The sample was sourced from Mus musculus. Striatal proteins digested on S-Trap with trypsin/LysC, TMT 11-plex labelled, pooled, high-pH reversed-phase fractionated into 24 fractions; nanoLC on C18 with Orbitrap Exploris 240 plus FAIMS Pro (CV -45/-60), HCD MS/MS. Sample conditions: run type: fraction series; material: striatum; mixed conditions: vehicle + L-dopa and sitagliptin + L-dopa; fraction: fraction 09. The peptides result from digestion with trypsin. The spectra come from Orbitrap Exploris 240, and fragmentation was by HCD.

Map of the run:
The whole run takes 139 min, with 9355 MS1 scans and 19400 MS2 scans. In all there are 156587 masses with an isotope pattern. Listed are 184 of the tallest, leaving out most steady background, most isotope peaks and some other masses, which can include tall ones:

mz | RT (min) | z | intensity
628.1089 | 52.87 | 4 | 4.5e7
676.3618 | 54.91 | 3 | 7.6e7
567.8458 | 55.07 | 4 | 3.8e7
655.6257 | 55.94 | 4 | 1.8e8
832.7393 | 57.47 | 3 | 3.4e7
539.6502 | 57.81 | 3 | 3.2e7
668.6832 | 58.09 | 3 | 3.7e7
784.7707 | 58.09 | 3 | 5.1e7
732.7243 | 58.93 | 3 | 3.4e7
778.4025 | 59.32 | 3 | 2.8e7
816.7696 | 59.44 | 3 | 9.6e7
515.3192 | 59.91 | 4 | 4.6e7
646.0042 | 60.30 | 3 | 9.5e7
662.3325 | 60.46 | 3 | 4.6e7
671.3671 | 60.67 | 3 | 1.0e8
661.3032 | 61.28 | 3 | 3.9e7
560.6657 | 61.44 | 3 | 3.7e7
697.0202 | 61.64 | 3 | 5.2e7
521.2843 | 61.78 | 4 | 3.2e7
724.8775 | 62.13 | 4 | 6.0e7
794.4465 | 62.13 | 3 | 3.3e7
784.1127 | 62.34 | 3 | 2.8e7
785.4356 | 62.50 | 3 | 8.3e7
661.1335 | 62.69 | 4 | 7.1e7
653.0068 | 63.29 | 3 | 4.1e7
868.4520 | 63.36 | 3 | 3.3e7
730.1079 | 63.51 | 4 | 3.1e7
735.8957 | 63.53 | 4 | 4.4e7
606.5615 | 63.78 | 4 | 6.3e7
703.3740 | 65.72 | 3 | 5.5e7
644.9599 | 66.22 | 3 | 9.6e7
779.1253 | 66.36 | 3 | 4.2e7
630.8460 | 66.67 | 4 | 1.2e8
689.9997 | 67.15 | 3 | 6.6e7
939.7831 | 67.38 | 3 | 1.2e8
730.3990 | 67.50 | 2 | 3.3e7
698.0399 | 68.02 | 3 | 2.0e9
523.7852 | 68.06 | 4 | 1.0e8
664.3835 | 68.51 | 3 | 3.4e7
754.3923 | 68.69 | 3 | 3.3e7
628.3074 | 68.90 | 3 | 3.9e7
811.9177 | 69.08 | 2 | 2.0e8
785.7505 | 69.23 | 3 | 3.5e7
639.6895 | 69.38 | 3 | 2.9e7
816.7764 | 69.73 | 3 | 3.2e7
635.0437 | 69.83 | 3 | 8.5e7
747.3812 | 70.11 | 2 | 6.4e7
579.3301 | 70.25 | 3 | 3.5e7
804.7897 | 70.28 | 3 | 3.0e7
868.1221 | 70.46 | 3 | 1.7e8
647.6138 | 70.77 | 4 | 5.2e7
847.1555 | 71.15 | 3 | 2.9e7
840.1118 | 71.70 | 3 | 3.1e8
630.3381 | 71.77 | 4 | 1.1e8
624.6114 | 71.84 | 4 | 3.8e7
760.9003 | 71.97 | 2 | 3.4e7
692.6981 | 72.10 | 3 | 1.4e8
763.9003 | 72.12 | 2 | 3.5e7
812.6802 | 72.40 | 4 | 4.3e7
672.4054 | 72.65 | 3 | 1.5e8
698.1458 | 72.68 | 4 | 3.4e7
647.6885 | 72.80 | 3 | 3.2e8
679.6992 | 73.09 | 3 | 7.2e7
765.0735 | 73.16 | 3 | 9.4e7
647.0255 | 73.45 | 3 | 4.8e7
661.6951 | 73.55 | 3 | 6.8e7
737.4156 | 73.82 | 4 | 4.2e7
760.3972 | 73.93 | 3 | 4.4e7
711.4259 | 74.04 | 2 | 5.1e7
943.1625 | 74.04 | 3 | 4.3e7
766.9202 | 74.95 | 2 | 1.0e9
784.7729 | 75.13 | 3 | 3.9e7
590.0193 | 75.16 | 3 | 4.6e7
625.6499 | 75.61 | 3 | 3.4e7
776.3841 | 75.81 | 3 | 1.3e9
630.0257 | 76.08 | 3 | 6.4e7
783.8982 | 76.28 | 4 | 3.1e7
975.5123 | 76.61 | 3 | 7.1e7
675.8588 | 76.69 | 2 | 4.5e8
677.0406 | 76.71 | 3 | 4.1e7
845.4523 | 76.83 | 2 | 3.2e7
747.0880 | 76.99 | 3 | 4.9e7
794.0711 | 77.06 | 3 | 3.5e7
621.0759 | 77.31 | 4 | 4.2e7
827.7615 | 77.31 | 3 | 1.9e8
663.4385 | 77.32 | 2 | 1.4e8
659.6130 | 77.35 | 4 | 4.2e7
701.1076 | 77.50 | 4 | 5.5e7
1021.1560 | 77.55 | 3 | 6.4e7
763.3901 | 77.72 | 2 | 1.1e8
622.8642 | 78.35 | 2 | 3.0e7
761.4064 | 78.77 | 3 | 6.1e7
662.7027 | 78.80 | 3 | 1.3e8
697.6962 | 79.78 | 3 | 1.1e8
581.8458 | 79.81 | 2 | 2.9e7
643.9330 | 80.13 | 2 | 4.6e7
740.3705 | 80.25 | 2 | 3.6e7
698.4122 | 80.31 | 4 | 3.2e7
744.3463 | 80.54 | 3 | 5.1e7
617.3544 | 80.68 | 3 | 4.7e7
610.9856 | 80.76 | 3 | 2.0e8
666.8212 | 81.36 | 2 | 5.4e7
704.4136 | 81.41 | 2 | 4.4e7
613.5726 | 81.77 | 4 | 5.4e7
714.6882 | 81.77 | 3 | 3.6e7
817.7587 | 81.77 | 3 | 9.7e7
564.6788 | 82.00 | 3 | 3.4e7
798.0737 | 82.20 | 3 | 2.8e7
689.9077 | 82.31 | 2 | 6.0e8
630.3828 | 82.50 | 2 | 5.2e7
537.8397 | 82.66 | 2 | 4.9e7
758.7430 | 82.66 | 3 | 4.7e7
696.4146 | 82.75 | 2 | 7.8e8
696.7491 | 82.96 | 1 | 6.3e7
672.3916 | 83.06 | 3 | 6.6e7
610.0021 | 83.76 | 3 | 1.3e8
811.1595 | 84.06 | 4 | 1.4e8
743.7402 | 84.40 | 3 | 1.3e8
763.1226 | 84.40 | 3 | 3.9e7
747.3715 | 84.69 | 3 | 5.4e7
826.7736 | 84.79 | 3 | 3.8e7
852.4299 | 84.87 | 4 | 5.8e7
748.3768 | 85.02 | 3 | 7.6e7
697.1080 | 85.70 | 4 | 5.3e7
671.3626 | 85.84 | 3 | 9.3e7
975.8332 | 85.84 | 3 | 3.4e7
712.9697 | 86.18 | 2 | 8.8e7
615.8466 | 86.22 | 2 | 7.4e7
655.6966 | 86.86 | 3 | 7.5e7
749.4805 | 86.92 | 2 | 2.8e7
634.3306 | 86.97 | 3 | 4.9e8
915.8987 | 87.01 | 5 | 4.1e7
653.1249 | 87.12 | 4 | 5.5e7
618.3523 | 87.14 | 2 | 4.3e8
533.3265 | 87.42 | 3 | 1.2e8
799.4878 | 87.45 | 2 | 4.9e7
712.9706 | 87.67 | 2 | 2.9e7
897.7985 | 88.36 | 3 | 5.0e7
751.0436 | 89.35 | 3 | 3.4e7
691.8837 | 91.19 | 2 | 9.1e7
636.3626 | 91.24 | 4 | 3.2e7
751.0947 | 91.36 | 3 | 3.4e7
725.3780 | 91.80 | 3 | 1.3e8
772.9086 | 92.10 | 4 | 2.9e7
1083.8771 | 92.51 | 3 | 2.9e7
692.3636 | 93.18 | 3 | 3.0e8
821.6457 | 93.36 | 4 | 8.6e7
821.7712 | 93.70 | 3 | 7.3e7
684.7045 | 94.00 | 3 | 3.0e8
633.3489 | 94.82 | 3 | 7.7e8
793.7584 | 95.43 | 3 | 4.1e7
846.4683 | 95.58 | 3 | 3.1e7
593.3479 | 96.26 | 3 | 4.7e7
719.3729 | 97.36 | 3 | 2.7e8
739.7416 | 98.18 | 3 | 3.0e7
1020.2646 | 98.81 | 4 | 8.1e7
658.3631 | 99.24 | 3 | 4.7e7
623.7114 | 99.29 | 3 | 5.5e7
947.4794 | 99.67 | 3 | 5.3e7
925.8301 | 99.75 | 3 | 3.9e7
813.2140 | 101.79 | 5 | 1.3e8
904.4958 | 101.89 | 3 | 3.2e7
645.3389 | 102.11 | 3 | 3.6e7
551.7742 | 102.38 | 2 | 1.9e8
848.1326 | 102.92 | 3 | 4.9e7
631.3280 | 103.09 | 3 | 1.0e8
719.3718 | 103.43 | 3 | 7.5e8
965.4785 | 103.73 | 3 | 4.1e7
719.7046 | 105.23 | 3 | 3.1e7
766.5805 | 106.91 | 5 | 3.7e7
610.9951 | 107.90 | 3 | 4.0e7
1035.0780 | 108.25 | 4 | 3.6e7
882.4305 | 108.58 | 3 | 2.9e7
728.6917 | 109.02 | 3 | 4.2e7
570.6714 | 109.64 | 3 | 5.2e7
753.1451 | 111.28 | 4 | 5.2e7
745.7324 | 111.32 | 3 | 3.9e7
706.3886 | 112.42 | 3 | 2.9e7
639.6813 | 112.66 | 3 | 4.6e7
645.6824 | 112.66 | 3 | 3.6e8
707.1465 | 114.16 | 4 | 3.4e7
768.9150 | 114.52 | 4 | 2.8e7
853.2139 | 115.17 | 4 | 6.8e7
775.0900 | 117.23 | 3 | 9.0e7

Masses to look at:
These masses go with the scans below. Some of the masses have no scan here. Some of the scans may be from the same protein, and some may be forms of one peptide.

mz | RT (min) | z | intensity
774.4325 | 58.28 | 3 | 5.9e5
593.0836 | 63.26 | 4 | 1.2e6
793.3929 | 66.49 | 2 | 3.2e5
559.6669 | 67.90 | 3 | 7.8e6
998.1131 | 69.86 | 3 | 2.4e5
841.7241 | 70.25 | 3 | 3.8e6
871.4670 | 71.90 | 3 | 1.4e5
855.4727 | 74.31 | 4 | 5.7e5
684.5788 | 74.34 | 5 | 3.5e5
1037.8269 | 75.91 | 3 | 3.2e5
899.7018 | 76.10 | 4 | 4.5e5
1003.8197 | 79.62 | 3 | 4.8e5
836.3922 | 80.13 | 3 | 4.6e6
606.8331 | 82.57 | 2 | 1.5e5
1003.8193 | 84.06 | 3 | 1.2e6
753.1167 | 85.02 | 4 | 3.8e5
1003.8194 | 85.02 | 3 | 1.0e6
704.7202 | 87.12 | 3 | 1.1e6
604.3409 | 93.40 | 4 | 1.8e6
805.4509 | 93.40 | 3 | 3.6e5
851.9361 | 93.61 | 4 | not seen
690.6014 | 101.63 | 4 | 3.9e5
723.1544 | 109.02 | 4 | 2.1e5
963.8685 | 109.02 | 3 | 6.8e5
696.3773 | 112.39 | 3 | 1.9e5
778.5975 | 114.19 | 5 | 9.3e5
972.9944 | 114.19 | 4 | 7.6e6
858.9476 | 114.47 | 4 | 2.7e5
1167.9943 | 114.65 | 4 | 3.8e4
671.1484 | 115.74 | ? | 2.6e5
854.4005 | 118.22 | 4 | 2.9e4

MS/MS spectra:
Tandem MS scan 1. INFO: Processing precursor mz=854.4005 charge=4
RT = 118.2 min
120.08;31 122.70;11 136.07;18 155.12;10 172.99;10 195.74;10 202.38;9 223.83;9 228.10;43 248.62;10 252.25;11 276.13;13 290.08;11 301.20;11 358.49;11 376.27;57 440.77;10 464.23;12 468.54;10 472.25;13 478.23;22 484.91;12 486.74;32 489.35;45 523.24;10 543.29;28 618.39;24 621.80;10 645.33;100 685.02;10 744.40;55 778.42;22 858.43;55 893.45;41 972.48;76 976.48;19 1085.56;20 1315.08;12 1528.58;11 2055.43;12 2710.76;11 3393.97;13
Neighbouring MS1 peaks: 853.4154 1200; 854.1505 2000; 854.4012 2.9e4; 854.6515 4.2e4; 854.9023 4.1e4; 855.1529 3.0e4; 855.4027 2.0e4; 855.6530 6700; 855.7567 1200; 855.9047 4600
First choice: [TMT6plex]-AAGTDVNNIFQLTVEM[Oxidation]FDYM[Oxidation]DC[Carbamidomethyl]ELK[TMT6plex]
Posterior probability: 90%
What each peak is: b5 (645.33), b8 (972.48), y1 (376.27), b7 (858.43), b6 (744.40), y2 (489.35), y5 (893.45), imm(F) (120.08), y3 (618.39), y4 (778.42), b9 (1085.56), y6-CH4SO (976.48), imm(Y) (136.07), internal FQ (276.13), b1 (301.20), internal C[Carbamidomethyl]E (290.08)

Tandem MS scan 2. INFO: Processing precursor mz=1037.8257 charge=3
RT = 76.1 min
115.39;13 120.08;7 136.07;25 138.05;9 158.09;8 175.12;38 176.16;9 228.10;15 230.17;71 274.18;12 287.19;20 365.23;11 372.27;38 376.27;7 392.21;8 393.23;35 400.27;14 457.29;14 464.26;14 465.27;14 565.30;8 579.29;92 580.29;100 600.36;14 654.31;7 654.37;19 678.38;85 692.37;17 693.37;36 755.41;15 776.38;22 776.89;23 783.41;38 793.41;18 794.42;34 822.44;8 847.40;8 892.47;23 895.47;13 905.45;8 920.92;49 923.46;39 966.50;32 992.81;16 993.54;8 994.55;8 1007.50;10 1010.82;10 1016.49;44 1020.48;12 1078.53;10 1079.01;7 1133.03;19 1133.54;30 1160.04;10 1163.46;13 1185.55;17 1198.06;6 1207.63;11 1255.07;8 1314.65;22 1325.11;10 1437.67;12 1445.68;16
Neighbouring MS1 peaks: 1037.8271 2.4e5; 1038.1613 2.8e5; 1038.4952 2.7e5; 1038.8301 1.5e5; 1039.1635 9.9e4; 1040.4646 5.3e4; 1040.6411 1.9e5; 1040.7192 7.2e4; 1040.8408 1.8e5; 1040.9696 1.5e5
First choice: [TMT6plex]-GIGM[Oxidation]NEPLVDC[Carbamidomethyl]EGYPRADVDLYQVR
Posterior probability: 99%
What each peak is: y5 (678.38), whole tag (230.17), y15++ (920.92), prec-CH4SO+++ (1016.49), y1 (175.12), a2 (372.27), b6-CH4SO (783.41), y19++ isotope (1133.54), imm(Y) (136.07), y7 (892.47), y13++ isotope (776.89), y13++ (776.38), y11-NH3 (1314.65), b1 (287.19), y19++ (1133.03), b5-CH4SO (654.37), y6 (793.41), b3 (457.29), b2 (400.27), y2 (274.18), b10-CH4SO (1207.63), b19++ (1160.04), y9 (1078.53), y8 (1007.50), b8-CH4SO isotope (994.55), b8-CH4SO (993.54), y1-NH3 (158.09), b6 (847.40), y4 (565.30), internal PRADVD (654.31)

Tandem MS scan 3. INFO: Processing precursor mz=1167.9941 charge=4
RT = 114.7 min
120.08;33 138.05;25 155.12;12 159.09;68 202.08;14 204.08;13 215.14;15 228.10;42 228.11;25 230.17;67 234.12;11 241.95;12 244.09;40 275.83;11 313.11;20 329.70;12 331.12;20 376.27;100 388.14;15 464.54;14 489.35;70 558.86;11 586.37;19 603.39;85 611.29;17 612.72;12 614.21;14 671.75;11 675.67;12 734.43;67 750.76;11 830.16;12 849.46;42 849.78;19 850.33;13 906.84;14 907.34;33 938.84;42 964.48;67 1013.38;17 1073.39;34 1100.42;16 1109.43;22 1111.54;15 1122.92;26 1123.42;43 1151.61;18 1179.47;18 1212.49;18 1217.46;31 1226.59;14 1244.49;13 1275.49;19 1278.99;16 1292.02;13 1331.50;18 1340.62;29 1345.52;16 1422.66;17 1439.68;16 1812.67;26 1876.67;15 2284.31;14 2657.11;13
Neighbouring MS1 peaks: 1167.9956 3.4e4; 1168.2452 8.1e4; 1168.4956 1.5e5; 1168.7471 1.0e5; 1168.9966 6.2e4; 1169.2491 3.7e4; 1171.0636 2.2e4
First choice: unidentified

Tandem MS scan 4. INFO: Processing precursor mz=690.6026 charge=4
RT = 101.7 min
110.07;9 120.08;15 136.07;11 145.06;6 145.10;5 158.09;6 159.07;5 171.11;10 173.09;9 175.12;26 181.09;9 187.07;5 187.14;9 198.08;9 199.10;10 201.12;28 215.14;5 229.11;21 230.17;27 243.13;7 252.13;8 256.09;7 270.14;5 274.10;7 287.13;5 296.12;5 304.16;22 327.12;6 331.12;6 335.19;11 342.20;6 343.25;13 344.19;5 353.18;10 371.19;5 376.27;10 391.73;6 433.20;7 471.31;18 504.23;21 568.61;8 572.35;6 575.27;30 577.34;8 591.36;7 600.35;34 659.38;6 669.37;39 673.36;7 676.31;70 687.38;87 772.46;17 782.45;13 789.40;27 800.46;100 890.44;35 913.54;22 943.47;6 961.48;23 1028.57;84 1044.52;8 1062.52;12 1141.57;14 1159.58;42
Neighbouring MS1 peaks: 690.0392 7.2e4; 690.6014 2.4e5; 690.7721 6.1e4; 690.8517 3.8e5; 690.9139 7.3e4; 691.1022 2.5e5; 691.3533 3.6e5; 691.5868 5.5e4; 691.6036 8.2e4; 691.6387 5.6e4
First choice: [TMT6plex]-IQESLIDLEGSADPTATLTAAEER
Posterior probability: 99%
What each peak is: b5 (800.46), b4 (687.38), b7 (1028.57), y6 (676.31), y11 (1159.58), b4-H2O (669.37), y8 (890.44), b3 (600.35), y5 (575.27), internal SL (201.12), y7 (789.40), whole tag (230.17), y1 (175.12), y9 (961.48), b6 (913.54), y2 (304.16), internal ID (229.11), y4 (504.23), b2 (471.31), a5 (772.46), y11-H2O (1141.57), b5-H2O (782.45), b1 (343.25), y10 (1062.52), internal PT (199.10), internal PT-CO (171.11), internal TL-CO (187.14), internal PT-H2O (181.09), internal TA (173.09), internal PTA-H2O (252.13), y10-H2O (1044.52), internal EGS (274.10), internal LE (243.13), y3 (433.20), internal EGS-H2O (256.09), internal GS (145.06), a3 (572.35), y9-H2O (943.47), internal GSAD (331.12), y1-NH3 (158.09), a4 (659.38), internal LID (342.20), internal TL (215.14), internal PTA (270.14), internal TA-CO (145.10), internal PTAT (371.19), internal EG (187.07), internal SA (159.07), y2-NH3 (287.13)

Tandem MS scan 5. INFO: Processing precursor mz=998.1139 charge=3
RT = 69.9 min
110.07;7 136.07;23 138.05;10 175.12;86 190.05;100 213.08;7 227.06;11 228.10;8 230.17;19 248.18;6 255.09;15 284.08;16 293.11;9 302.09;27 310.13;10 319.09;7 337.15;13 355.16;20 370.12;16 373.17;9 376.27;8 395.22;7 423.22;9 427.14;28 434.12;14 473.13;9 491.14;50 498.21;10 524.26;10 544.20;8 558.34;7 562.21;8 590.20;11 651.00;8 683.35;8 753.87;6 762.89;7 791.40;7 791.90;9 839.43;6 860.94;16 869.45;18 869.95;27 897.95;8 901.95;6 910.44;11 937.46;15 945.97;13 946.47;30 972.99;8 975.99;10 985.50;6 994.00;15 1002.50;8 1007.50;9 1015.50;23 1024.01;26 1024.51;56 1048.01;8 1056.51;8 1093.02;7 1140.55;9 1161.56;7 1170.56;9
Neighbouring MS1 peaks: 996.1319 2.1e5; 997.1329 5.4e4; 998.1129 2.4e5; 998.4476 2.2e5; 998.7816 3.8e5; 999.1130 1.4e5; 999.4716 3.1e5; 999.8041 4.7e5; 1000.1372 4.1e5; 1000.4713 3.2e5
First choice: [Acetyl]-M[Oxidation]EDGVYEPPDLTPEERM[Oxidation]ELENIRR
Posterior probability: 90%
What each peak is: b1 (190.05), y1 (175.12), b4 (491.14), b4-CH4SO (427.14), internal EDG (302.09), imm(Y) (136.07), internal EDG-H2O (284.08), b3-CH4SO (370.12), b2-CH4SO (255.09), b3 (434.12), b5 (590.20), internal PPD (310.13), internal PPDLT (524.26), y16++ (1007.50), internal PPDL (423.22), b4-H2O (473.13), a5 (562.21), b2 (319.09), y4 (558.34)

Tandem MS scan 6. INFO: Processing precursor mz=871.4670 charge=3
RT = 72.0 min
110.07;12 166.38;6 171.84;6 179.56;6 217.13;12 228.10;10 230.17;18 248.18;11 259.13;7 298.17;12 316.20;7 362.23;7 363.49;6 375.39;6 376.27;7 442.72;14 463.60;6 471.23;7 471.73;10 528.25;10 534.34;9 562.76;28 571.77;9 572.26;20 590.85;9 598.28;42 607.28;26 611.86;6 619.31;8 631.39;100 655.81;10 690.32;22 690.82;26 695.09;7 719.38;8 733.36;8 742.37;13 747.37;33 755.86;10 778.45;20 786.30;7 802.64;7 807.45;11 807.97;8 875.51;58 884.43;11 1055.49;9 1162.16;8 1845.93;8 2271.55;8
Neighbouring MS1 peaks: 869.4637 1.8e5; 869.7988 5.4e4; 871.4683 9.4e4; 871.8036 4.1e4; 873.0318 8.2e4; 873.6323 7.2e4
First choice: [TMT6plex]-TSNSQHGNSAPSLLIPFPGTK[TMT6plex] at M+1
Posterior probability: 99%
What each peak is: y4 (631.39), y6 (875.51), b10-H2O++ (598.28), b5 (747.37), b9-H2O++ (562.76), b12-NH3++ (690.82), b10++ (607.28), b12-H2O++ (690.32), b9++ isotope (572.26), y5 (778.45), whole tag (230.17), b6++ (442.72), internal PSL (298.17), imm(H) (110.07), b6 (884.43), b8++ (528.25), b11++ (655.81), b13++ (755.86), b7++ isotope (471.73), b9++ (571.77), y3 (534.34), b8 (1055.49), b4 (619.31), a5 (719.38), y1 (376.27), y4++ (316.20), b7++ (471.23)

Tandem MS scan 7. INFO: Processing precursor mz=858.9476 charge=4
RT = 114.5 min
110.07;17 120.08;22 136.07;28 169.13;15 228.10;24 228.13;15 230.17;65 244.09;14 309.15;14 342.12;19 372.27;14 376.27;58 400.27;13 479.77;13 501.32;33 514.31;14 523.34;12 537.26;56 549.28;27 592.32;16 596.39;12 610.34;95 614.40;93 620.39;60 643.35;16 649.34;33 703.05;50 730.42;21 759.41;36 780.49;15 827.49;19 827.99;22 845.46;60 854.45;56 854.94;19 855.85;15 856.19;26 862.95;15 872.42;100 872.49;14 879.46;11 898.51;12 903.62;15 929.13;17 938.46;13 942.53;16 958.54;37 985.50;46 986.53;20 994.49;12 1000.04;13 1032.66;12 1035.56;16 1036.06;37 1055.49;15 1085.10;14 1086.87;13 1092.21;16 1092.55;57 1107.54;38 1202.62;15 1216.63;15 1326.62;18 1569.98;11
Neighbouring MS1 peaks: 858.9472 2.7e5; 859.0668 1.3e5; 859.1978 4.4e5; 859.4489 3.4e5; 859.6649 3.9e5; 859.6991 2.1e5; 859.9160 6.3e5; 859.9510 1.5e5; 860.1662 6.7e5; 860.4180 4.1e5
First choice: [TMT6plex]-GINEGGDLPEDLLRNLYDSIRNEPFK[TMT6plex]
Posterior probability: 90%
What each peak is: b7 (872.42), y8++ (610.34), whole tag (230.17), y3 (620.39), y5-H2O (845.46), y1 (376.27), y19+++ (854.45), y15+++ (703.05), b8 (985.50), b18++ (1107.54), imm(Y) (136.07), imm(F) (120.08), internal PED (342.12), b14++ (854.94), b11 (1326.62), b4 (643.35), internal IN (228.13), y12++ (862.95), a2 (372.27), internal NE (244.09), b3 (514.31), b2 (400.27), b23+++ (938.46), y2 (523.34)

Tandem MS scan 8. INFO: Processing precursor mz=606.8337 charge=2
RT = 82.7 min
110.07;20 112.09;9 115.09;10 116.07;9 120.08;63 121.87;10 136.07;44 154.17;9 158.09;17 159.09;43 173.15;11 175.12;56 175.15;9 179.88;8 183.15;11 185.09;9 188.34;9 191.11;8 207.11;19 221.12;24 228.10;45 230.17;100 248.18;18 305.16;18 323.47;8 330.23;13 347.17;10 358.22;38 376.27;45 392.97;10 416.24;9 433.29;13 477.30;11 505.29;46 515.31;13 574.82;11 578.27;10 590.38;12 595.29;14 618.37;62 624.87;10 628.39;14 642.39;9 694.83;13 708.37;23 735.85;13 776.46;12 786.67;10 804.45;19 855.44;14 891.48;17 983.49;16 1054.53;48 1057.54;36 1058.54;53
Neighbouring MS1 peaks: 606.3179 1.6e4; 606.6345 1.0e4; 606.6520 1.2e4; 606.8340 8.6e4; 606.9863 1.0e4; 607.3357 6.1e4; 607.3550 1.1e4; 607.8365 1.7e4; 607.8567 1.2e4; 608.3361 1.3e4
First choice: [TMT6plex]-QFLWSFR
Posterior probability: 99%
What each peak is: whole tag (230.17), imm(F) (120.08), b3 (618.37), y1 (175.12), b2 (505.29), imm(W) (159.09), b1 (358.22), y5 (708.37), b4 (804.45), y2-NH3 (305.16), b5 (891.48), y1-NH3 (158.09), y4 (595.29), y6 (855.44), a1 (330.23), a3 (590.38), a4 (776.46), a2 (477.30), y4-NH3 (578.27), imm(R-NH3) (112.09)

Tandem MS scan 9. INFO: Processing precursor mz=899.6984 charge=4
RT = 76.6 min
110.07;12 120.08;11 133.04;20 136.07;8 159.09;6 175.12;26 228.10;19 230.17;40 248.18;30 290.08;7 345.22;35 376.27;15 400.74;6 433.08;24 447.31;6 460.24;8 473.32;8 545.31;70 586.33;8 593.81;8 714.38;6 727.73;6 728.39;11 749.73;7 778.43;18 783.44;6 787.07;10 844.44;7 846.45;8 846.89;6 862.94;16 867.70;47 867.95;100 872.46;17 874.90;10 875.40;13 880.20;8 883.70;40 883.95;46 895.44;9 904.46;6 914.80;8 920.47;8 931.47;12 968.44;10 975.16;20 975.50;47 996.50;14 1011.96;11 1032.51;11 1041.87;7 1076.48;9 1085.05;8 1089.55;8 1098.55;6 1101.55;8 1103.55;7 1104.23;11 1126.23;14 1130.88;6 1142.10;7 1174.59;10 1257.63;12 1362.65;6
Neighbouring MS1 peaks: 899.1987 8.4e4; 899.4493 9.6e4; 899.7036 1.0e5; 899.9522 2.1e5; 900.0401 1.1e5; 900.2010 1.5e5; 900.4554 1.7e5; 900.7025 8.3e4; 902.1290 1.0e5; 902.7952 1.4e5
First choice: [TMT6plex]-SLDVRQEELGAM[Oxidation]VDK[TMT6plex]EM[Oxidation]AATSAAIEDAVR
Posterior probability: 90%
What each peak is: b3 (545.31), prec-CH4SO++++ isotope (883.95), prec-CH4SO++++ (883.70), whole tag (230.17), y3 (345.22), y1 (175.12), y15-CH4SO++ (872.46), y13-CH4SO (1257.63), y9 (931.47), y10 (1032.51), y12 (1174.59), prec-NH3++++ (895.44), b8++ (593.81), y4 (460.24), y11 (1103.55), y8 (844.44), b5-NH3 (783.44), y15++ (904.46), b11++ (714.38), b5++ (400.74)

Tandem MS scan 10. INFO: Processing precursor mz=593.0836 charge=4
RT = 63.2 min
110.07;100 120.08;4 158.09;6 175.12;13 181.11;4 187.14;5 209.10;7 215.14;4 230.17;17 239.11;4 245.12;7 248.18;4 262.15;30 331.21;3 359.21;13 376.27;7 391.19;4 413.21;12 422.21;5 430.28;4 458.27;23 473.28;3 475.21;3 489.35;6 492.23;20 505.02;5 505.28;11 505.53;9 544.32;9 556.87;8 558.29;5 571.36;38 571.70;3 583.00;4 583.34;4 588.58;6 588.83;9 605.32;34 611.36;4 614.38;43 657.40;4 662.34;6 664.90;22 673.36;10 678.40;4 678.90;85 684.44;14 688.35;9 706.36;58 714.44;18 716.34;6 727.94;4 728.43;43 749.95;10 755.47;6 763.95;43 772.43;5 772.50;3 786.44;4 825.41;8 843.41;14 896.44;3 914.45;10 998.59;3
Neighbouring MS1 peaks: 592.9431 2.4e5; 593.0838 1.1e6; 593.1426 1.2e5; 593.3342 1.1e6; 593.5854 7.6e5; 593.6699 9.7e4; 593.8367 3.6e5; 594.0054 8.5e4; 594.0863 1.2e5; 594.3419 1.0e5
First choice: [TMT6plex]-EVIIAK[TMT6plex]DEVAHTLTESR
Posterior probability: 99%
What each peak is: imm(H) (110.07), b8++ (678.90), y6 (706.36), b10++ (763.95), b7++ (614.38), b9++ (728.43), b3 (571.36), y5 (605.32), y2 (262.15), b2 (458.27), y4 (492.23), whole tag (230.17), b4 (684.44), y7 (843.41), b1 (359.21), y1 (175.12), y7-H2O++ (413.21), internal AK[TMT6plex]DE (673.36), y8 (914.45), prec-NH3++++ (588.83), internal AK[TMT6plex]D (544.32), y6-H2O (688.35), b6++ (556.87), y7-H2O (825.41), internal AH (209.10), y2-NH3 (245.12), b5 (755.47), prec-H2O++++ (588.58), y1-NH3 (158.09), y7++ (422.21), internal TL-CO (187.14), internal HT (239.11), a2 (430.28), internal TL (215.14), y3 (391.19), internal IAK[TMT6plex]D (657.40), internal AH-CO (181.11), internal K[TMT6plex]D (473.28), a1 (331.21), y8-H2O (896.44), y4-NH3 (475.21)

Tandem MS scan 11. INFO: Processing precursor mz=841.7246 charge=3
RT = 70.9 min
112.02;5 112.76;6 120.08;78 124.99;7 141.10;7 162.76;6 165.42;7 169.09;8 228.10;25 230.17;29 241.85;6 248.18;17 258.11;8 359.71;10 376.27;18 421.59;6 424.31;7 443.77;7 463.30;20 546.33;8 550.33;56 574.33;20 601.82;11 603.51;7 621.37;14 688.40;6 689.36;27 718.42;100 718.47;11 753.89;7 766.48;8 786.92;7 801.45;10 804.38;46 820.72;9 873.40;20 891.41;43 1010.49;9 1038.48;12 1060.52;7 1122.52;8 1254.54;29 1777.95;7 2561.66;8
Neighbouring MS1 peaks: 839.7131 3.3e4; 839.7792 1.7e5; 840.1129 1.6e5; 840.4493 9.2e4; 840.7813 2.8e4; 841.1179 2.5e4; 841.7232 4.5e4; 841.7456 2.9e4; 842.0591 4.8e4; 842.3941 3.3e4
First choice: [TMT6plex]-SGSIDDSFTDFQEM[Oxidation]PASSK[TMT6plex]
Posterior probability: 99%
What each peak is: y5 (718.42), imm(F) (120.08), y3 (550.33), b6 (804.38), b7 (891.41), whole tag (230.17), b10 (1254.54), b5 (689.36), b7-H2O (873.40), b4 (574.33), y2 (463.30), y1 (376.27), y4 (621.37), b8 (1038.48), y6-CH4SO (801.45), y5++ (359.71), a8 (1010.49), internal QE (258.11), a4 (546.33), internal PA (169.09), internal PA-CO (141.10)

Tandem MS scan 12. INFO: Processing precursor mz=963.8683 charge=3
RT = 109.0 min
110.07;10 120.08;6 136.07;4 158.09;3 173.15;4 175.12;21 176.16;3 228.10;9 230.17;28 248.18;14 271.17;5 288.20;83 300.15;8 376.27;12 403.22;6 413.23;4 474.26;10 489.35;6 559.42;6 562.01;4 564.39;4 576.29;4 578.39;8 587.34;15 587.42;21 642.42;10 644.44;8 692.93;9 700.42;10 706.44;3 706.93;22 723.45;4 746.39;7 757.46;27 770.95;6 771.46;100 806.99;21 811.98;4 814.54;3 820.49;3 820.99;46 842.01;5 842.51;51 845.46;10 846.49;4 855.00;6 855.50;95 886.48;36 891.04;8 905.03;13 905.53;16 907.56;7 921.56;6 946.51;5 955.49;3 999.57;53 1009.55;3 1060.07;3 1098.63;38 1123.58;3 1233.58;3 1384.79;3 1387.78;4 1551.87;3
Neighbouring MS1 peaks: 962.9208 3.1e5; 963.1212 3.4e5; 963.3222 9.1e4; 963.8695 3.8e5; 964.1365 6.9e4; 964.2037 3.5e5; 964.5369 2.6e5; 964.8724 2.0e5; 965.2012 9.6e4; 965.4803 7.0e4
First choice: [TMT6plex]-K[TMT6plex]GPGK[TMT6plex]QEEVC[Trioxidation]VIDALLADIR
Posterior probability: 90%
What each peak is: b8++ (771.46), y2 (288.20), y9 (999.57), b9++ (820.99), y10 (1098.63), y8 (886.48), whole tag (230.17), b7++ (706.93), b1 (587.42), y1 (175.12), y5 (587.34), y6 (700.42), b6++ (642.42), y4 (474.26), b5++ (578.39), b2 (644.44), internal IDA (300.15), y3 (403.22), a1 (559.42), y2-NH3 (271.17), internal IDAL (413.23), b9-H2O++ (811.98), y1-NH3 (158.09), b13++ (1060.07), y18++ (1123.58)

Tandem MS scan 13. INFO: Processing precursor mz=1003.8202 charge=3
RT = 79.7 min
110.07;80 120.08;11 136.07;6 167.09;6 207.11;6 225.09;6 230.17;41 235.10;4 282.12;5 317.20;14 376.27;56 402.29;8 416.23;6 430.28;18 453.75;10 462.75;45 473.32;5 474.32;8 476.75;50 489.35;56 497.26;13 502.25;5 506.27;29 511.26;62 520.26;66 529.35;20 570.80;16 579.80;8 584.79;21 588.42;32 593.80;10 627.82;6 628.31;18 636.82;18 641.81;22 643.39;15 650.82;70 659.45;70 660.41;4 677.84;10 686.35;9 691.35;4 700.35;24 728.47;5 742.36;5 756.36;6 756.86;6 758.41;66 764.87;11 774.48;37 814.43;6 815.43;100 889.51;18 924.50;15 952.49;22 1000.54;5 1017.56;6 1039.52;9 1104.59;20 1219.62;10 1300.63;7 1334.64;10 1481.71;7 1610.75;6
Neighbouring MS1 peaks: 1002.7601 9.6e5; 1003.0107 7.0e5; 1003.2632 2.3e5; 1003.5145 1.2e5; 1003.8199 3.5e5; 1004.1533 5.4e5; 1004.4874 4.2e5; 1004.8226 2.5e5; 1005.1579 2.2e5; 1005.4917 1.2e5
First choice: [TMT6plex]-SIVNN[Deamidated]GHSFNVEFDDSQDN[Deamidated]AVLK[TMT6plex]
Posterior probability: 99%
What each peak is: b6 (815.43), imm(H) (110.07), b10++ (650.82), y4 (659.45), b8++ (520.26), b5 (758.41), b8-H2O++ (511.26), y1 (376.27), y2 (489.35), b7++ (476.75), whole tag (230.17), y5 (774.48), y3 (588.42), b11++ (700.35), b7 (952.49), b10-H2O++ (641.81), b9-H2O++ (584.79), y8 (1104.59), b3 (529.35), b2 (430.28), y6 (889.51), b4 (643.39), a7 (924.50), b1 (317.20), b12++ (764.87), imm(F) (120.08), y9 (1219.62), b9++ (593.80), y10 (1334.64), b8 (1039.52), a2 (402.29), b10 (1300.63), y11 (1481.71), y12 (1610.75), b12-NH3++ isotope (756.86), b12-NH3++ (756.36), y7 (1017.56), internal HS (225.09), internal SF-CO (207.11), internal GHS (282.12), y7-NH3 (1000.54), internal SF (235.10), b11-H2O++ (691.35)

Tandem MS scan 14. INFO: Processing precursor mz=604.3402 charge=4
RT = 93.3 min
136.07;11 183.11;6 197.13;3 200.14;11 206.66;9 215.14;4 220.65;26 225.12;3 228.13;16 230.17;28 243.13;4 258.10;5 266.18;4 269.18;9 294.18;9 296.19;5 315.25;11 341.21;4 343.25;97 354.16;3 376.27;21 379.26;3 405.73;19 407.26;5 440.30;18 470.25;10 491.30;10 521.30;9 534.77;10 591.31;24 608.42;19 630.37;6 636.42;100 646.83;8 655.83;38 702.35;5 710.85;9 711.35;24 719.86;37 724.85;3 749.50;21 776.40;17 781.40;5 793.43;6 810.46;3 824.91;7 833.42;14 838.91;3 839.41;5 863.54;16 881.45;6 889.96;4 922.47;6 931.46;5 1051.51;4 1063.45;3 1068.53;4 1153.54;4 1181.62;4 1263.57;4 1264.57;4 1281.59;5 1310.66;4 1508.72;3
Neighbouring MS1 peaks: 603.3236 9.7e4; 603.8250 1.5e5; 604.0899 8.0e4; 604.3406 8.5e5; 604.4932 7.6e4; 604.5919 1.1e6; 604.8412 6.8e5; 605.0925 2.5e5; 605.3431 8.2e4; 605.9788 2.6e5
First choice: [TMT6plex]-LPPVLNLQELEEYRDK[TMT6plex]
Posterior probability: 99%
What each peak is: b4 (636.42), b1 (343.25), y8++ (655.83), y9++ (719.86), whole tag (230.17), y9-NH3++ (711.35), y7++ (591.31), b5 (749.50), y1 (376.27), y4++ (405.73), a4 (608.42), b2 (440.30), y10++ (776.40), internal LN (228.13), b6 (863.54), y11++ (833.42), internal LN-CO (200.14), imm(Y) (136.07), a1 (315.25), y6++ (534.77), y2 (491.30), y5++ (470.25), y9-H2O++ (710.85), internal PPV (294.18), internal PPVLN (521.30), y8-H2O++ (646.83), y11-NH3++ (824.91), y4-NH3 (793.43), y5-NH3 (922.47), y3-NH3 (630.37), y12-NH3++ (881.45), internal QE (258.10), internal PPVL (407.26), internal EL-CO (215.14), y6 (1068.53), internal EL (243.13), y12++ (889.96), y8 (1310.66), y6-NH3 (1051.51), internal LNL (341.21), y7 (1181.62), y4 (810.46), internal PV (197.13), internal EL-H2O (225.12)

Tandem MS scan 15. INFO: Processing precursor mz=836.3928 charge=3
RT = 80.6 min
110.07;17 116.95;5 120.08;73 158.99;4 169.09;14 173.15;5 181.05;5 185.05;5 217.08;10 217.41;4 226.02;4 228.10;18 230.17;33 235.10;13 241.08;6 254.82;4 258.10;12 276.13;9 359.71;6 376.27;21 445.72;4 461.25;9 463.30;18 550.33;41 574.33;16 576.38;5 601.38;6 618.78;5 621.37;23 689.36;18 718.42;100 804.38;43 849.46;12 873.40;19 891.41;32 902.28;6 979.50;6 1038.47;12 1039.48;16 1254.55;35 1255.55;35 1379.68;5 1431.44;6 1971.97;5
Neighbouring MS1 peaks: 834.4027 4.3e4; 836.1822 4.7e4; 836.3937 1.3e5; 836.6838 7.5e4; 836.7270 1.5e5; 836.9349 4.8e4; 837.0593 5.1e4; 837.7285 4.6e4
Compared with scan 11, the neutral mass is about 16.00 Da lighter. The peaks in common include that scan's b8, b10, y1, y2, y3, y4, y5 and y5++.
First choice: [TMT6plex]-SGSIDDSFTDFQEMPASSK[TMT6plex]
Posterior probability: 99%
What each peak is: y5 (718.42), imm(F) (120.08), b6 (804.38), y3 (550.33), b10 isotope (1255.55), b10 (1254.55), whole tag (230.17), b7 (891.41), y4 (621.37), y1 (376.27), b7-H2O (873.40), b5 (689.36), y2 (463.30), b8 isotope (1039.48), b4 (574.33), internal PA (169.09), internal SF (235.10), b8 (1038.47), y6 (849.46), internal QE (258.10), internal TD (217.08), b3 (461.25), internal FQ (276.13), y5++ (359.71)

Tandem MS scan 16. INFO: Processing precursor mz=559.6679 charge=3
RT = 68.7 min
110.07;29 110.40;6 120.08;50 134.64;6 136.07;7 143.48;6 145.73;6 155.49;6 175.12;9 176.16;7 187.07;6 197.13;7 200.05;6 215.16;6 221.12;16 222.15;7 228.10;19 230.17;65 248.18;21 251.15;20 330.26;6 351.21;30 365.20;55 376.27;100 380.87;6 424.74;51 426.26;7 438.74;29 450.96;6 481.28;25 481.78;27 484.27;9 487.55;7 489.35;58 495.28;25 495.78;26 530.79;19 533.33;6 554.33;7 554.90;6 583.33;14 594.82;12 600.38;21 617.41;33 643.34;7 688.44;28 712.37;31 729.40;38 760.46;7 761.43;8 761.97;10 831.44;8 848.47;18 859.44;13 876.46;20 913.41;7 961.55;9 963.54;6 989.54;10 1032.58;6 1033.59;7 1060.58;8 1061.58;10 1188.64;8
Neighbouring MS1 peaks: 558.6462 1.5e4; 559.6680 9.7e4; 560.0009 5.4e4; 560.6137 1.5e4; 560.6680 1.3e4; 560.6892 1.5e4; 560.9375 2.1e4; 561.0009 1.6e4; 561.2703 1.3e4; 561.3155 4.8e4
First choice: [TMT6plex]-RDVEFLAQLK[TMT6plex]
Posterior probability: 99%
What each peak is: y1 (376.27), whole tag (230.17), y2 (489.35), b4++ (365.20), imm(F) (120.08), b4 (729.40), y3 (617.41), b4-NH3 (712.37), b5++ (438.74), y4 (688.44), b6++ isotope (495.78), b6++ (495.28), y3-NH3 (600.38), b5 (876.46), b2++ (251.15), b7++ (530.79), a5 (848.47), b3-NH3 (583.33), b5-NH3 (859.44), b8++ (594.82), b6 (989.54), b7 isotope (1061.58), a6 (961.55), b2-NH3 (484.27), b8 (1188.64), b7 (1060.58), a7 isotope (1033.59), a7 (1032.58)

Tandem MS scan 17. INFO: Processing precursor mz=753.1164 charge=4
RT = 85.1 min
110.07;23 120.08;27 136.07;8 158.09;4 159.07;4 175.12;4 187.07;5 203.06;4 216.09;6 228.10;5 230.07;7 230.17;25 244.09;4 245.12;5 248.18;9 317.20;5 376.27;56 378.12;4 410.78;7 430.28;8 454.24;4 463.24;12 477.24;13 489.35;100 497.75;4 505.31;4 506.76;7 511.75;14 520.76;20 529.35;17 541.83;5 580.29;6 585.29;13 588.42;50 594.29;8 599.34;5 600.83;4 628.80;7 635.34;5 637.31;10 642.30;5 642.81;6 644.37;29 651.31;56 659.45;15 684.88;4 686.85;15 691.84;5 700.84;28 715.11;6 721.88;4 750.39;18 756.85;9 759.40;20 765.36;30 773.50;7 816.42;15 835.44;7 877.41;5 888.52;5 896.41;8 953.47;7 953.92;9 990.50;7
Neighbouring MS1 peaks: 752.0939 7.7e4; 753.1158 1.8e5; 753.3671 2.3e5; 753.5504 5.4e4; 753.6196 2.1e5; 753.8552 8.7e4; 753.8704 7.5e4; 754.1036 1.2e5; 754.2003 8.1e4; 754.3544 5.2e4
The same neutral mass as scan 13, in a different charge state, but 5 min later. A modification may sit on another residue here, which would move the fragments between the two sites. Shared peaks include scan 13's b1, b2, b3, y1, y2, y3 and y4.
First choice: [TMT6plex]-SIVN[Deamidated]N[Deamidated]GHSFNVEFDDSQDNAVLK[TMT6plex]
Posterior probability: 99%
What each peak is: y2 (489.35), y1 (376.27), b10++ (651.31), y3 (588.42), b12++ (765.36), b4 (644.37), b11++ (700.84), imm(F) (120.08), whole tag (230.17), imm(H) (110.07), b5 (759.40), b8++ (520.76), b3 (529.35), y4 (659.45), b6 (816.42), b8-H2O++ (511.75), b9-H2O++ (585.29), b7++ (477.24), b15++ (953.92), b12-NH3++ (756.85), b2 (430.28), b9++ (594.29), b14++ (896.41), b7 (953.47), y5 (773.50), internal DN (230.07), internal SQ (216.09), b10-H2O++ isotope (642.81), b1 (317.20), b10-H2O++ (642.30), y6 (888.52), b11-H2O++ (691.84), internal DS (203.06), internal QD (244.09), internal FDD (378.12)

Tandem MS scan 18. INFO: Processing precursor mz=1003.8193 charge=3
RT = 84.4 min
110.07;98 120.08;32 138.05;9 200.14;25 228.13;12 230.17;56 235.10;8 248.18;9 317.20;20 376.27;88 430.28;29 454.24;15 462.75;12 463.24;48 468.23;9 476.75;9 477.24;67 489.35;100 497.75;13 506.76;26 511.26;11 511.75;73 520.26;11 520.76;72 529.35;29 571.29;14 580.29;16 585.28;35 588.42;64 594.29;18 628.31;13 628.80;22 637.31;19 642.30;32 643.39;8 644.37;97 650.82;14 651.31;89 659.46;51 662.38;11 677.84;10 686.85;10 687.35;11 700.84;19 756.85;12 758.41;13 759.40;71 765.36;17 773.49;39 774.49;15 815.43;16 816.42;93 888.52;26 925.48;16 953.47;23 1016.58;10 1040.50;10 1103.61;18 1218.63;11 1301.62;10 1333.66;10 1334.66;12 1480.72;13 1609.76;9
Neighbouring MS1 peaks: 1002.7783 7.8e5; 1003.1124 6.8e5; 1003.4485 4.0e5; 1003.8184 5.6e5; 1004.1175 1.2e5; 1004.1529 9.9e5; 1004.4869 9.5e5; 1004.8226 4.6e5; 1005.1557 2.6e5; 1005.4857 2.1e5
Same neutral mass as scan 17, in a different charge state. The peaks in common include scan 17's b11++, b12++, y1, y2, y3, y4, y5 and y6.
First choice: [TMT6plex]-SIVN[Deamidated]N[Deamidated]GHSFNVEFDDSQDNAVLK[TMT6plex]
Posterior probability: 99%
What each peak is: y2 (489.35), imm(H) (110.07), b4 (644.37), b6 (816.42), b10++ (651.31), y1 (376.27), b8-H2O++ (511.75), b8++ (520.76), b5 (759.40), b7++ (477.24), y3 (588.42), whole tag (230.17), y4 (659.46), y5 (773.49), b9-H2O++ (585.28), imm(F) (120.08), b10-H2O++ (642.30), b2 (430.28), b3 (529.35), y6 (888.52), b7 (953.47), b1 (317.20), b11++ (700.84), y8 (1103.61), b9++ (594.29), b12++ (765.36), a7 (925.48), y11 (1480.72), y10 isotope (1334.66), b12-NH3++ (756.85), y9 (1218.63), y10 (1333.66), y7 (1016.58), b10 (1301.62), b8 (1040.50), y12 (1609.76), b7-H2O++ (468.23), internal SF (235.10)

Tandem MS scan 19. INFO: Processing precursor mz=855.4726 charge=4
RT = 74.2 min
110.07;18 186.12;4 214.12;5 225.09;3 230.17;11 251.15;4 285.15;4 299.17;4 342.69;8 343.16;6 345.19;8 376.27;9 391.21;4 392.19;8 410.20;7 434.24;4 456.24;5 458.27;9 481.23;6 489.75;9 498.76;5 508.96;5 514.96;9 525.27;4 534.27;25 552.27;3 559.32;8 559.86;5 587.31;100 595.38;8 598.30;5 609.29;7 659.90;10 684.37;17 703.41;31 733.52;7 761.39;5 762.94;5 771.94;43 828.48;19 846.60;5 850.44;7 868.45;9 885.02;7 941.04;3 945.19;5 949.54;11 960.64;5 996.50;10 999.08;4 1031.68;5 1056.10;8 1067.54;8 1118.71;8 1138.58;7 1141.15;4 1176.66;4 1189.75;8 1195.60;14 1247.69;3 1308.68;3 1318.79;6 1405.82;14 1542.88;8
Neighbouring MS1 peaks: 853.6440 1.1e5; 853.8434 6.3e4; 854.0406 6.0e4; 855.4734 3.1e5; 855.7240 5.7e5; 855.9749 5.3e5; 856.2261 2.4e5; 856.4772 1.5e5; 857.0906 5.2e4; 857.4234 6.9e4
First choice: [TMT6plex]-DLEPPSQAAGINVEIIHSEASANLK[TMT6plex]K[TMT6plex]
Posterior probability: 99%
What each peak is: b3 (587.31), y10++ (771.94), y9++ (703.41), y11++ (828.48), imm(H) (110.07), b4 (684.37), y9 (1405.82), b10 (1195.60), whole tag (230.17), y13++ (949.54), b7 (996.50), y8++ (659.90), b6 (868.45), y10+++ (514.96), b2 (458.27), y1 (376.27), y7 (1189.75), b8 (1067.54), y6 (1118.71), y7++ (595.38), y10 (1542.88), b1 (345.19), y15++ (1056.10), a3 (559.32), y2 (733.52), b9 (1138.58), internal PPSQ (410.20), b6-H2O (850.44), y12++ (885.02), internal PPSQA (481.23), y8 (1318.79), internal NVE (343.16), internal NV (214.12), y10-H2O++ (762.94), y4 (960.64), y6++ (559.86), internal INVE (456.24), y3 (846.60), y5 (1031.68), internal GIN (285.15), internal ANL (299.17), internal NV-CO (186.12), y14++ (999.08), internal IH (251.15), y17++ (1141.15), y18++ (1176.66), internal PPSQAA (552.27), b11 (1308.68), internal HS (225.09)

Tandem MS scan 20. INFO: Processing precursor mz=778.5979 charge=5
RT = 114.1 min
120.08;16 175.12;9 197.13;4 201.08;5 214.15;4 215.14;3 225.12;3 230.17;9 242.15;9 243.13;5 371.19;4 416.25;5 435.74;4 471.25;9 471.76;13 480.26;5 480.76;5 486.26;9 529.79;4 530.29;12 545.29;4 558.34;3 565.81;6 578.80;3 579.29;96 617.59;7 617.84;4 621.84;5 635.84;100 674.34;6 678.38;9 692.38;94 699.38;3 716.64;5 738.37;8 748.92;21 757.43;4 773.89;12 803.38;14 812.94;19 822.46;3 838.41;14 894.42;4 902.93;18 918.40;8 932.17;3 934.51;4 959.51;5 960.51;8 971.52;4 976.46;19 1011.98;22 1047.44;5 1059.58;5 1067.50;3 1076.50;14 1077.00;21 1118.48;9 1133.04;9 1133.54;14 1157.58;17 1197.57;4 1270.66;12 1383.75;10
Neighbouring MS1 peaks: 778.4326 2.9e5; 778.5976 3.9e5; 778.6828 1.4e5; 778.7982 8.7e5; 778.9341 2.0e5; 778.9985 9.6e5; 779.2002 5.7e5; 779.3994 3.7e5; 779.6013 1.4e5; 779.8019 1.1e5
First choice: [TMT6plex]-LRDLEDADLLIQLEAFEEAK[TMT6plex]AEDEEELQR
Posterior probability: 99%
What each peak is: b9++ (635.84), b8++ (579.29), b10++ (692.38), y15++ (1011.98), b11++ (748.92), y16++ isotope (1077.00), y14++ (976.46), b12++ (812.94), y13++ (902.93), b8 (1157.58), imm(F) (120.08), y6 (803.38), y16++ (1076.50), y12++ (838.41), y17++ isotope (1133.54), y11++ (773.89), b9 (1270.66), b10 (1383.75), whole tag (230.17), y1 (175.12), internal IQ (242.15), y17++ (1133.04), b6++ (486.26), y9 (1118.48), b15-H2O++ (960.51), y10++ (738.37), y7 (918.40), y5 (674.34), internal LE (243.13), internal EA (201.08), y8 (1047.44), y3 (416.25), b6 (971.52), internal IQ-CO (214.15), internal QLE (371.19), y4 (545.29), internal EAK[TMT6plex] (558.34), internal LE-H2O (225.12), y16-H2O++ (1067.50), internal LE-CO (215.14)

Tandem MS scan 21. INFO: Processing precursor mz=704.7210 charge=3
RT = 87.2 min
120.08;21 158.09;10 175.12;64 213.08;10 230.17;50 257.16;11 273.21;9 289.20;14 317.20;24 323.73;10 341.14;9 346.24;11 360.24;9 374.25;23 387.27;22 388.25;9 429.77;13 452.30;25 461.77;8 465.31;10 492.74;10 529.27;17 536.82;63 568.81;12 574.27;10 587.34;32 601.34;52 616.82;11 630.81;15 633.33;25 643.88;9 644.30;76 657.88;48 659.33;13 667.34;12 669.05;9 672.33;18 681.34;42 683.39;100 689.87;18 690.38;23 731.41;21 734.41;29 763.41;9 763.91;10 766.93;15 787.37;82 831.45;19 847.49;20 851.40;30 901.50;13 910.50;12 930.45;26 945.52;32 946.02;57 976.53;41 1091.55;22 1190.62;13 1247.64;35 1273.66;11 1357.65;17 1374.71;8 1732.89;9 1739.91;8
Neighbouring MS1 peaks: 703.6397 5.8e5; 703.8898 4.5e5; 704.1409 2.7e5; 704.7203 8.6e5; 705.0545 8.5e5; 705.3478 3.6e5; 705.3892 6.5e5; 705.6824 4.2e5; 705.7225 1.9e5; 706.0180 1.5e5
First choice: [TMT6plex]-SK[TMT6plex]TM[Oxidation]VDELFAEIVR
Posterior probability: 99%
What each peak is: prec-CH4SO+++ (683.39), y1 (175.12), whole tag (230.17), y8 (976.53), b7-H2O (1247.64), y5 (587.34), y6 (734.41), b7++ (633.33), b1 (317.20), b8++ isotope (690.38), y3 (387.27), y9 (1091.55), imm(F) (120.08), y7 (847.49), b8++ (689.87), a1 (289.20), y10 (1190.62), b6++ (568.81), y11-CH4SO (1273.66), y2-NH3 (257.16), b9++ isotope (763.91), y1-NH3 (158.09), b9++ (763.41), b3++ (388.25), y12-CH4SO (1374.71), b4++ (461.77)

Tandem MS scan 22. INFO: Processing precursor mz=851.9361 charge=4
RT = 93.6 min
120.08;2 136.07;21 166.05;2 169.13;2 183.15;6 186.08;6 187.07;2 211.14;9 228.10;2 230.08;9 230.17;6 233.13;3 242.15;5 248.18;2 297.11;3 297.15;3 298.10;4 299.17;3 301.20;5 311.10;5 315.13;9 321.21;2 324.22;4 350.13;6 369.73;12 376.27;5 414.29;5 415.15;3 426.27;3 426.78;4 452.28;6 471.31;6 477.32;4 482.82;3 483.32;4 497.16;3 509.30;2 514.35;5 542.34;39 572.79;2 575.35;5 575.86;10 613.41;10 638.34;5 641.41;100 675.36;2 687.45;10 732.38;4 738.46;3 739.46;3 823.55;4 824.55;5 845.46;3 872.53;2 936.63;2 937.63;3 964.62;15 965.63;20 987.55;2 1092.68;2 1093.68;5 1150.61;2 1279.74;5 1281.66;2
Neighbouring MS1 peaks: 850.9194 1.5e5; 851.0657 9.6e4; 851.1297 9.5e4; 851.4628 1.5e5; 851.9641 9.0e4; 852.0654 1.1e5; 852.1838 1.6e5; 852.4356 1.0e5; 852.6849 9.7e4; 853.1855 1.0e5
First choice: [TMT6plex]-M[Oxidation]GQLGLGNQTDAVPSPAQIMYN[Deamidated]GQPITK[TMT6plex]
Posterior probability: 90%
What each peak is: imm(Y) (136.07), y4 (687.45), whole tag (230.17), y1 (376.27), y2 (477.32), b5 (732.38), b6 (845.46), y7 (987.55), y6 (872.53), y8 (1150.61), b4 (675.36), y9 (1281.66)

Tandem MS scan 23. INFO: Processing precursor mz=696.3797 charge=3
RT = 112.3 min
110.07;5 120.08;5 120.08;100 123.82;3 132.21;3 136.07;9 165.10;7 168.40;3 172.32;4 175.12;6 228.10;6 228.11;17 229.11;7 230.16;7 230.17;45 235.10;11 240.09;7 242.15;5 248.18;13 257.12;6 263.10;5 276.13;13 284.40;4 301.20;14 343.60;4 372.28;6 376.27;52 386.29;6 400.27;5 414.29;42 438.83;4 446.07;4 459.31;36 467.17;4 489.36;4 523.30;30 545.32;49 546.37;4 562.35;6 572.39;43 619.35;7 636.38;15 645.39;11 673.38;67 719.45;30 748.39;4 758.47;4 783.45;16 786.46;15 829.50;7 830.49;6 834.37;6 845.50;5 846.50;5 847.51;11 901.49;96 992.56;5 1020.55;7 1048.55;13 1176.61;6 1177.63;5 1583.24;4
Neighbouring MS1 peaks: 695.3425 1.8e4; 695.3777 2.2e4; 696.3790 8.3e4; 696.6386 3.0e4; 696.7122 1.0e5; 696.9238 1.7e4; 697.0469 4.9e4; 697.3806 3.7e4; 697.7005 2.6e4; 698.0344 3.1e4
First choice: [TMT6plex]-ALMQLDFQQFLM[Oxidation]K[TMT6plex]
Posterior probability: 99%
What each peak is: imm(F) (120.08), b6 (901.49), b4 (673.38), y1 (376.27), b3 (545.32), whole tag (230.17), y3-CH4SO (572.39), b2 (414.29), y2-CH4SO (459.31), y4-CH4SO (719.45), y2 (523.30), y4 (783.45), b5 (786.46), y3 (636.38), b1 (301.20), internal FQ (276.13), b7 (1048.55), internal DF-CO (235.10), a4 (645.39), y5-CH4SO (847.51), y3-NH3 (619.35), a7 (1020.55), internal LD (229.11), a2 (386.29), b8 (1176.61), internal QQ (257.12), internal QL (242.15), internal DF (263.10)

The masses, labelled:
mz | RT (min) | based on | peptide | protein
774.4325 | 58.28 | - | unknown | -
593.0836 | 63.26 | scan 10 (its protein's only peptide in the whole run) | [TMT6plex]-EVIIAK[TMT6plex]DEVAHTLTESR | Akt3 (rests on one peptide)
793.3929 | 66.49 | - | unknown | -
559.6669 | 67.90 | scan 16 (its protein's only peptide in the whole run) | [TMT6plex]-RDVEFLAQLK[TMT6plex] | Pip4k2b (rests on one peptide)
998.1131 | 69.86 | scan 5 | [Acetyl]-M[Oxidation]EDGVYEPPDLTPEERM[Oxidation]ELENIRR | Cyth2
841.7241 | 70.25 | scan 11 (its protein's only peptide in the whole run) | [TMT6plex]-SGSIDDSFTDFQEM[Oxidation]PASSK[TMT6plex] | Synrg (rests on one peptide)
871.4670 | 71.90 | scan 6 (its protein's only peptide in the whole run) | [TMT6plex]-TSNSQHGNSAPSLLIPFPGTK[TMT6plex] at M+1 | Synrg (rests on one peptide)
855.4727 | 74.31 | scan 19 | [TMT6plex]-DLEPPSQAAGINVEIIHSEASANLK[TMT6plex]K[TMT6plex] | Inf2
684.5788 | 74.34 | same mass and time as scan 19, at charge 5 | [TMT6plex]-DLEPPSQAAGINVEIIHSEASANLK[TMT6plex]K[TMT6plex] | Inf2
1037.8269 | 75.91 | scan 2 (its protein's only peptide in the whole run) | [TMT6plex]-GIGM[Oxidation]NEPLVDC[Carbamidomethyl]EGYPRADVDLYQVR | Psmd9 (rests on one peptide)
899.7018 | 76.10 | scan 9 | [TMT6plex]-SLDVRQEELGAM[Oxidation]VDK[TMT6plex]EM[Oxidation]AATSAAIEDAVR | Hip1r
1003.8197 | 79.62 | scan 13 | [TMT6plex]-SIVNN[Deamidated]GHSFNVEFDDSQDN[Deamidated]AVLK[TMT6plex] | Ca2
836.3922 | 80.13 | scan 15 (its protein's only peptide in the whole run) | [TMT6plex]-SGSIDDSFTDFQEMPASSK[TMT6plex] | Synrg (rests on one peptide)
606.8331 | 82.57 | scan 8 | [TMT6plex]-QFLWSFR | Cyth2 (or a close relative)
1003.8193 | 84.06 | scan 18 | [TMT6plex]-SIVN[Deamidated]N[Deamidated]GHSFNVEFDDSQDNAVLK[TMT6plex] | Ca2
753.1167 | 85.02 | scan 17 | [TMT6plex]-SIVN[Deamidated]N[Deamidated]GHSFNVEFDDSQDNAVLK[TMT6plex] | Ca2
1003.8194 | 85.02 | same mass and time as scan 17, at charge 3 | [TMT6plex]-SIVN[Deamidated]N[Deamidated]GHSFNVEFDDSQDNAVLK[TMT6plex] | Ca2
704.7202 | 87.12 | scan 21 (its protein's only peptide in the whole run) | [TMT6plex]-SK[TMT6plex]TM[Oxidation]VDELFAEIVR | Rap2a (rests on one peptide)
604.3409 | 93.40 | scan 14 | [TMT6plex]-LPPVLNLQELEEYRDK[TMT6plex] | Vps50
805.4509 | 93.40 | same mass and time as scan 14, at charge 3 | [TMT6plex]-LPPVLNLQELEEYRDK[TMT6plex] | Vps50
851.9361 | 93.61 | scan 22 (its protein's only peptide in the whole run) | [TMT6plex]-M[Oxidation]GQLGLGNQTDAVPSPAQIMYN[Deamidated]GQPITK[TMT6plex] | Rcc2 (rests on one peptide)
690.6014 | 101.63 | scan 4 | [TMT6plex]-IQESLIDLEGSADPTATLTAAEER | Vps50
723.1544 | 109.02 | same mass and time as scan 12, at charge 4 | [TMT6plex]-K[TMT6plex]GPGK[TMT6plex]QEEVC[Trioxidation]VIDALLADIR | Inf2
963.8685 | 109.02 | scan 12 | [TMT6plex]-K[TMT6plex]GPGK[TMT6plex]QEEVC[Trioxidation]VIDALLADIR | Inf2
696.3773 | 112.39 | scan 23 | [TMT6plex]-ALMQLDFQQFLM[Oxidation]K[TMT6plex] | Vps50
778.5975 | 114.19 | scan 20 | [TMT6plex]-LRDLEDADLLIQLEAFEEAK[TMT6plex]AEDEEELQR | Inf2
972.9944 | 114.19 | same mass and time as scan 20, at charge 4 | [TMT6plex]-LRDLEDADLLIQLEAFEEAK[TMT6plex]AEDEEELQR | Inf2
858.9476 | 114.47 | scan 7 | [TMT6plex]-GINEGGDLPEDLLRNLYDSIRNEPFK[TMT6plex] | Cyth2
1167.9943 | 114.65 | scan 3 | unknown | -
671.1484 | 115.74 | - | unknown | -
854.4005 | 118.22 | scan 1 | [TMT6plex]-AAGTDVNNIFQLTVEM[Oxidation]FDYM[Oxidation]DC[Carbamidomethyl]ELK[TMT6plex] | Hip1r

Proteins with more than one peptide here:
- Scans 1 and 9: 2 peptides of Huntingtin-interacting protein 1-related protein (Hip1r, Q9JKY5). These scans cover residues 164-188 and 771-799 of its 1068 residues.
- Scans 4, 14 and 23: 3 peptides of Syndetin (Vps50, Q8CI71). These scans cover residues 77-92, 679-702 and 875-887 of its 964 residues.
- Scans 5, 7 and 8: 3 peptides of Cytohesin-2 (Cyth2, P63034). These scans cover residues 1-24, 146-152 and 219-244 of its 400 residues. 1 of the peptides could also come from a close relative.
- Scans 6, 11 and 15: 2 peptides of Synergin gamma (Synrg, Q5SV85). These scans cover residues 465-504 of its 1306 residues.
- Scans 12, 19 and 20: 3 peptides of Inverted formin-2 (Inf2, Q0GNC1). These scans cover residues 233-261, 854-879 and 995-1014 of its 1273 residues.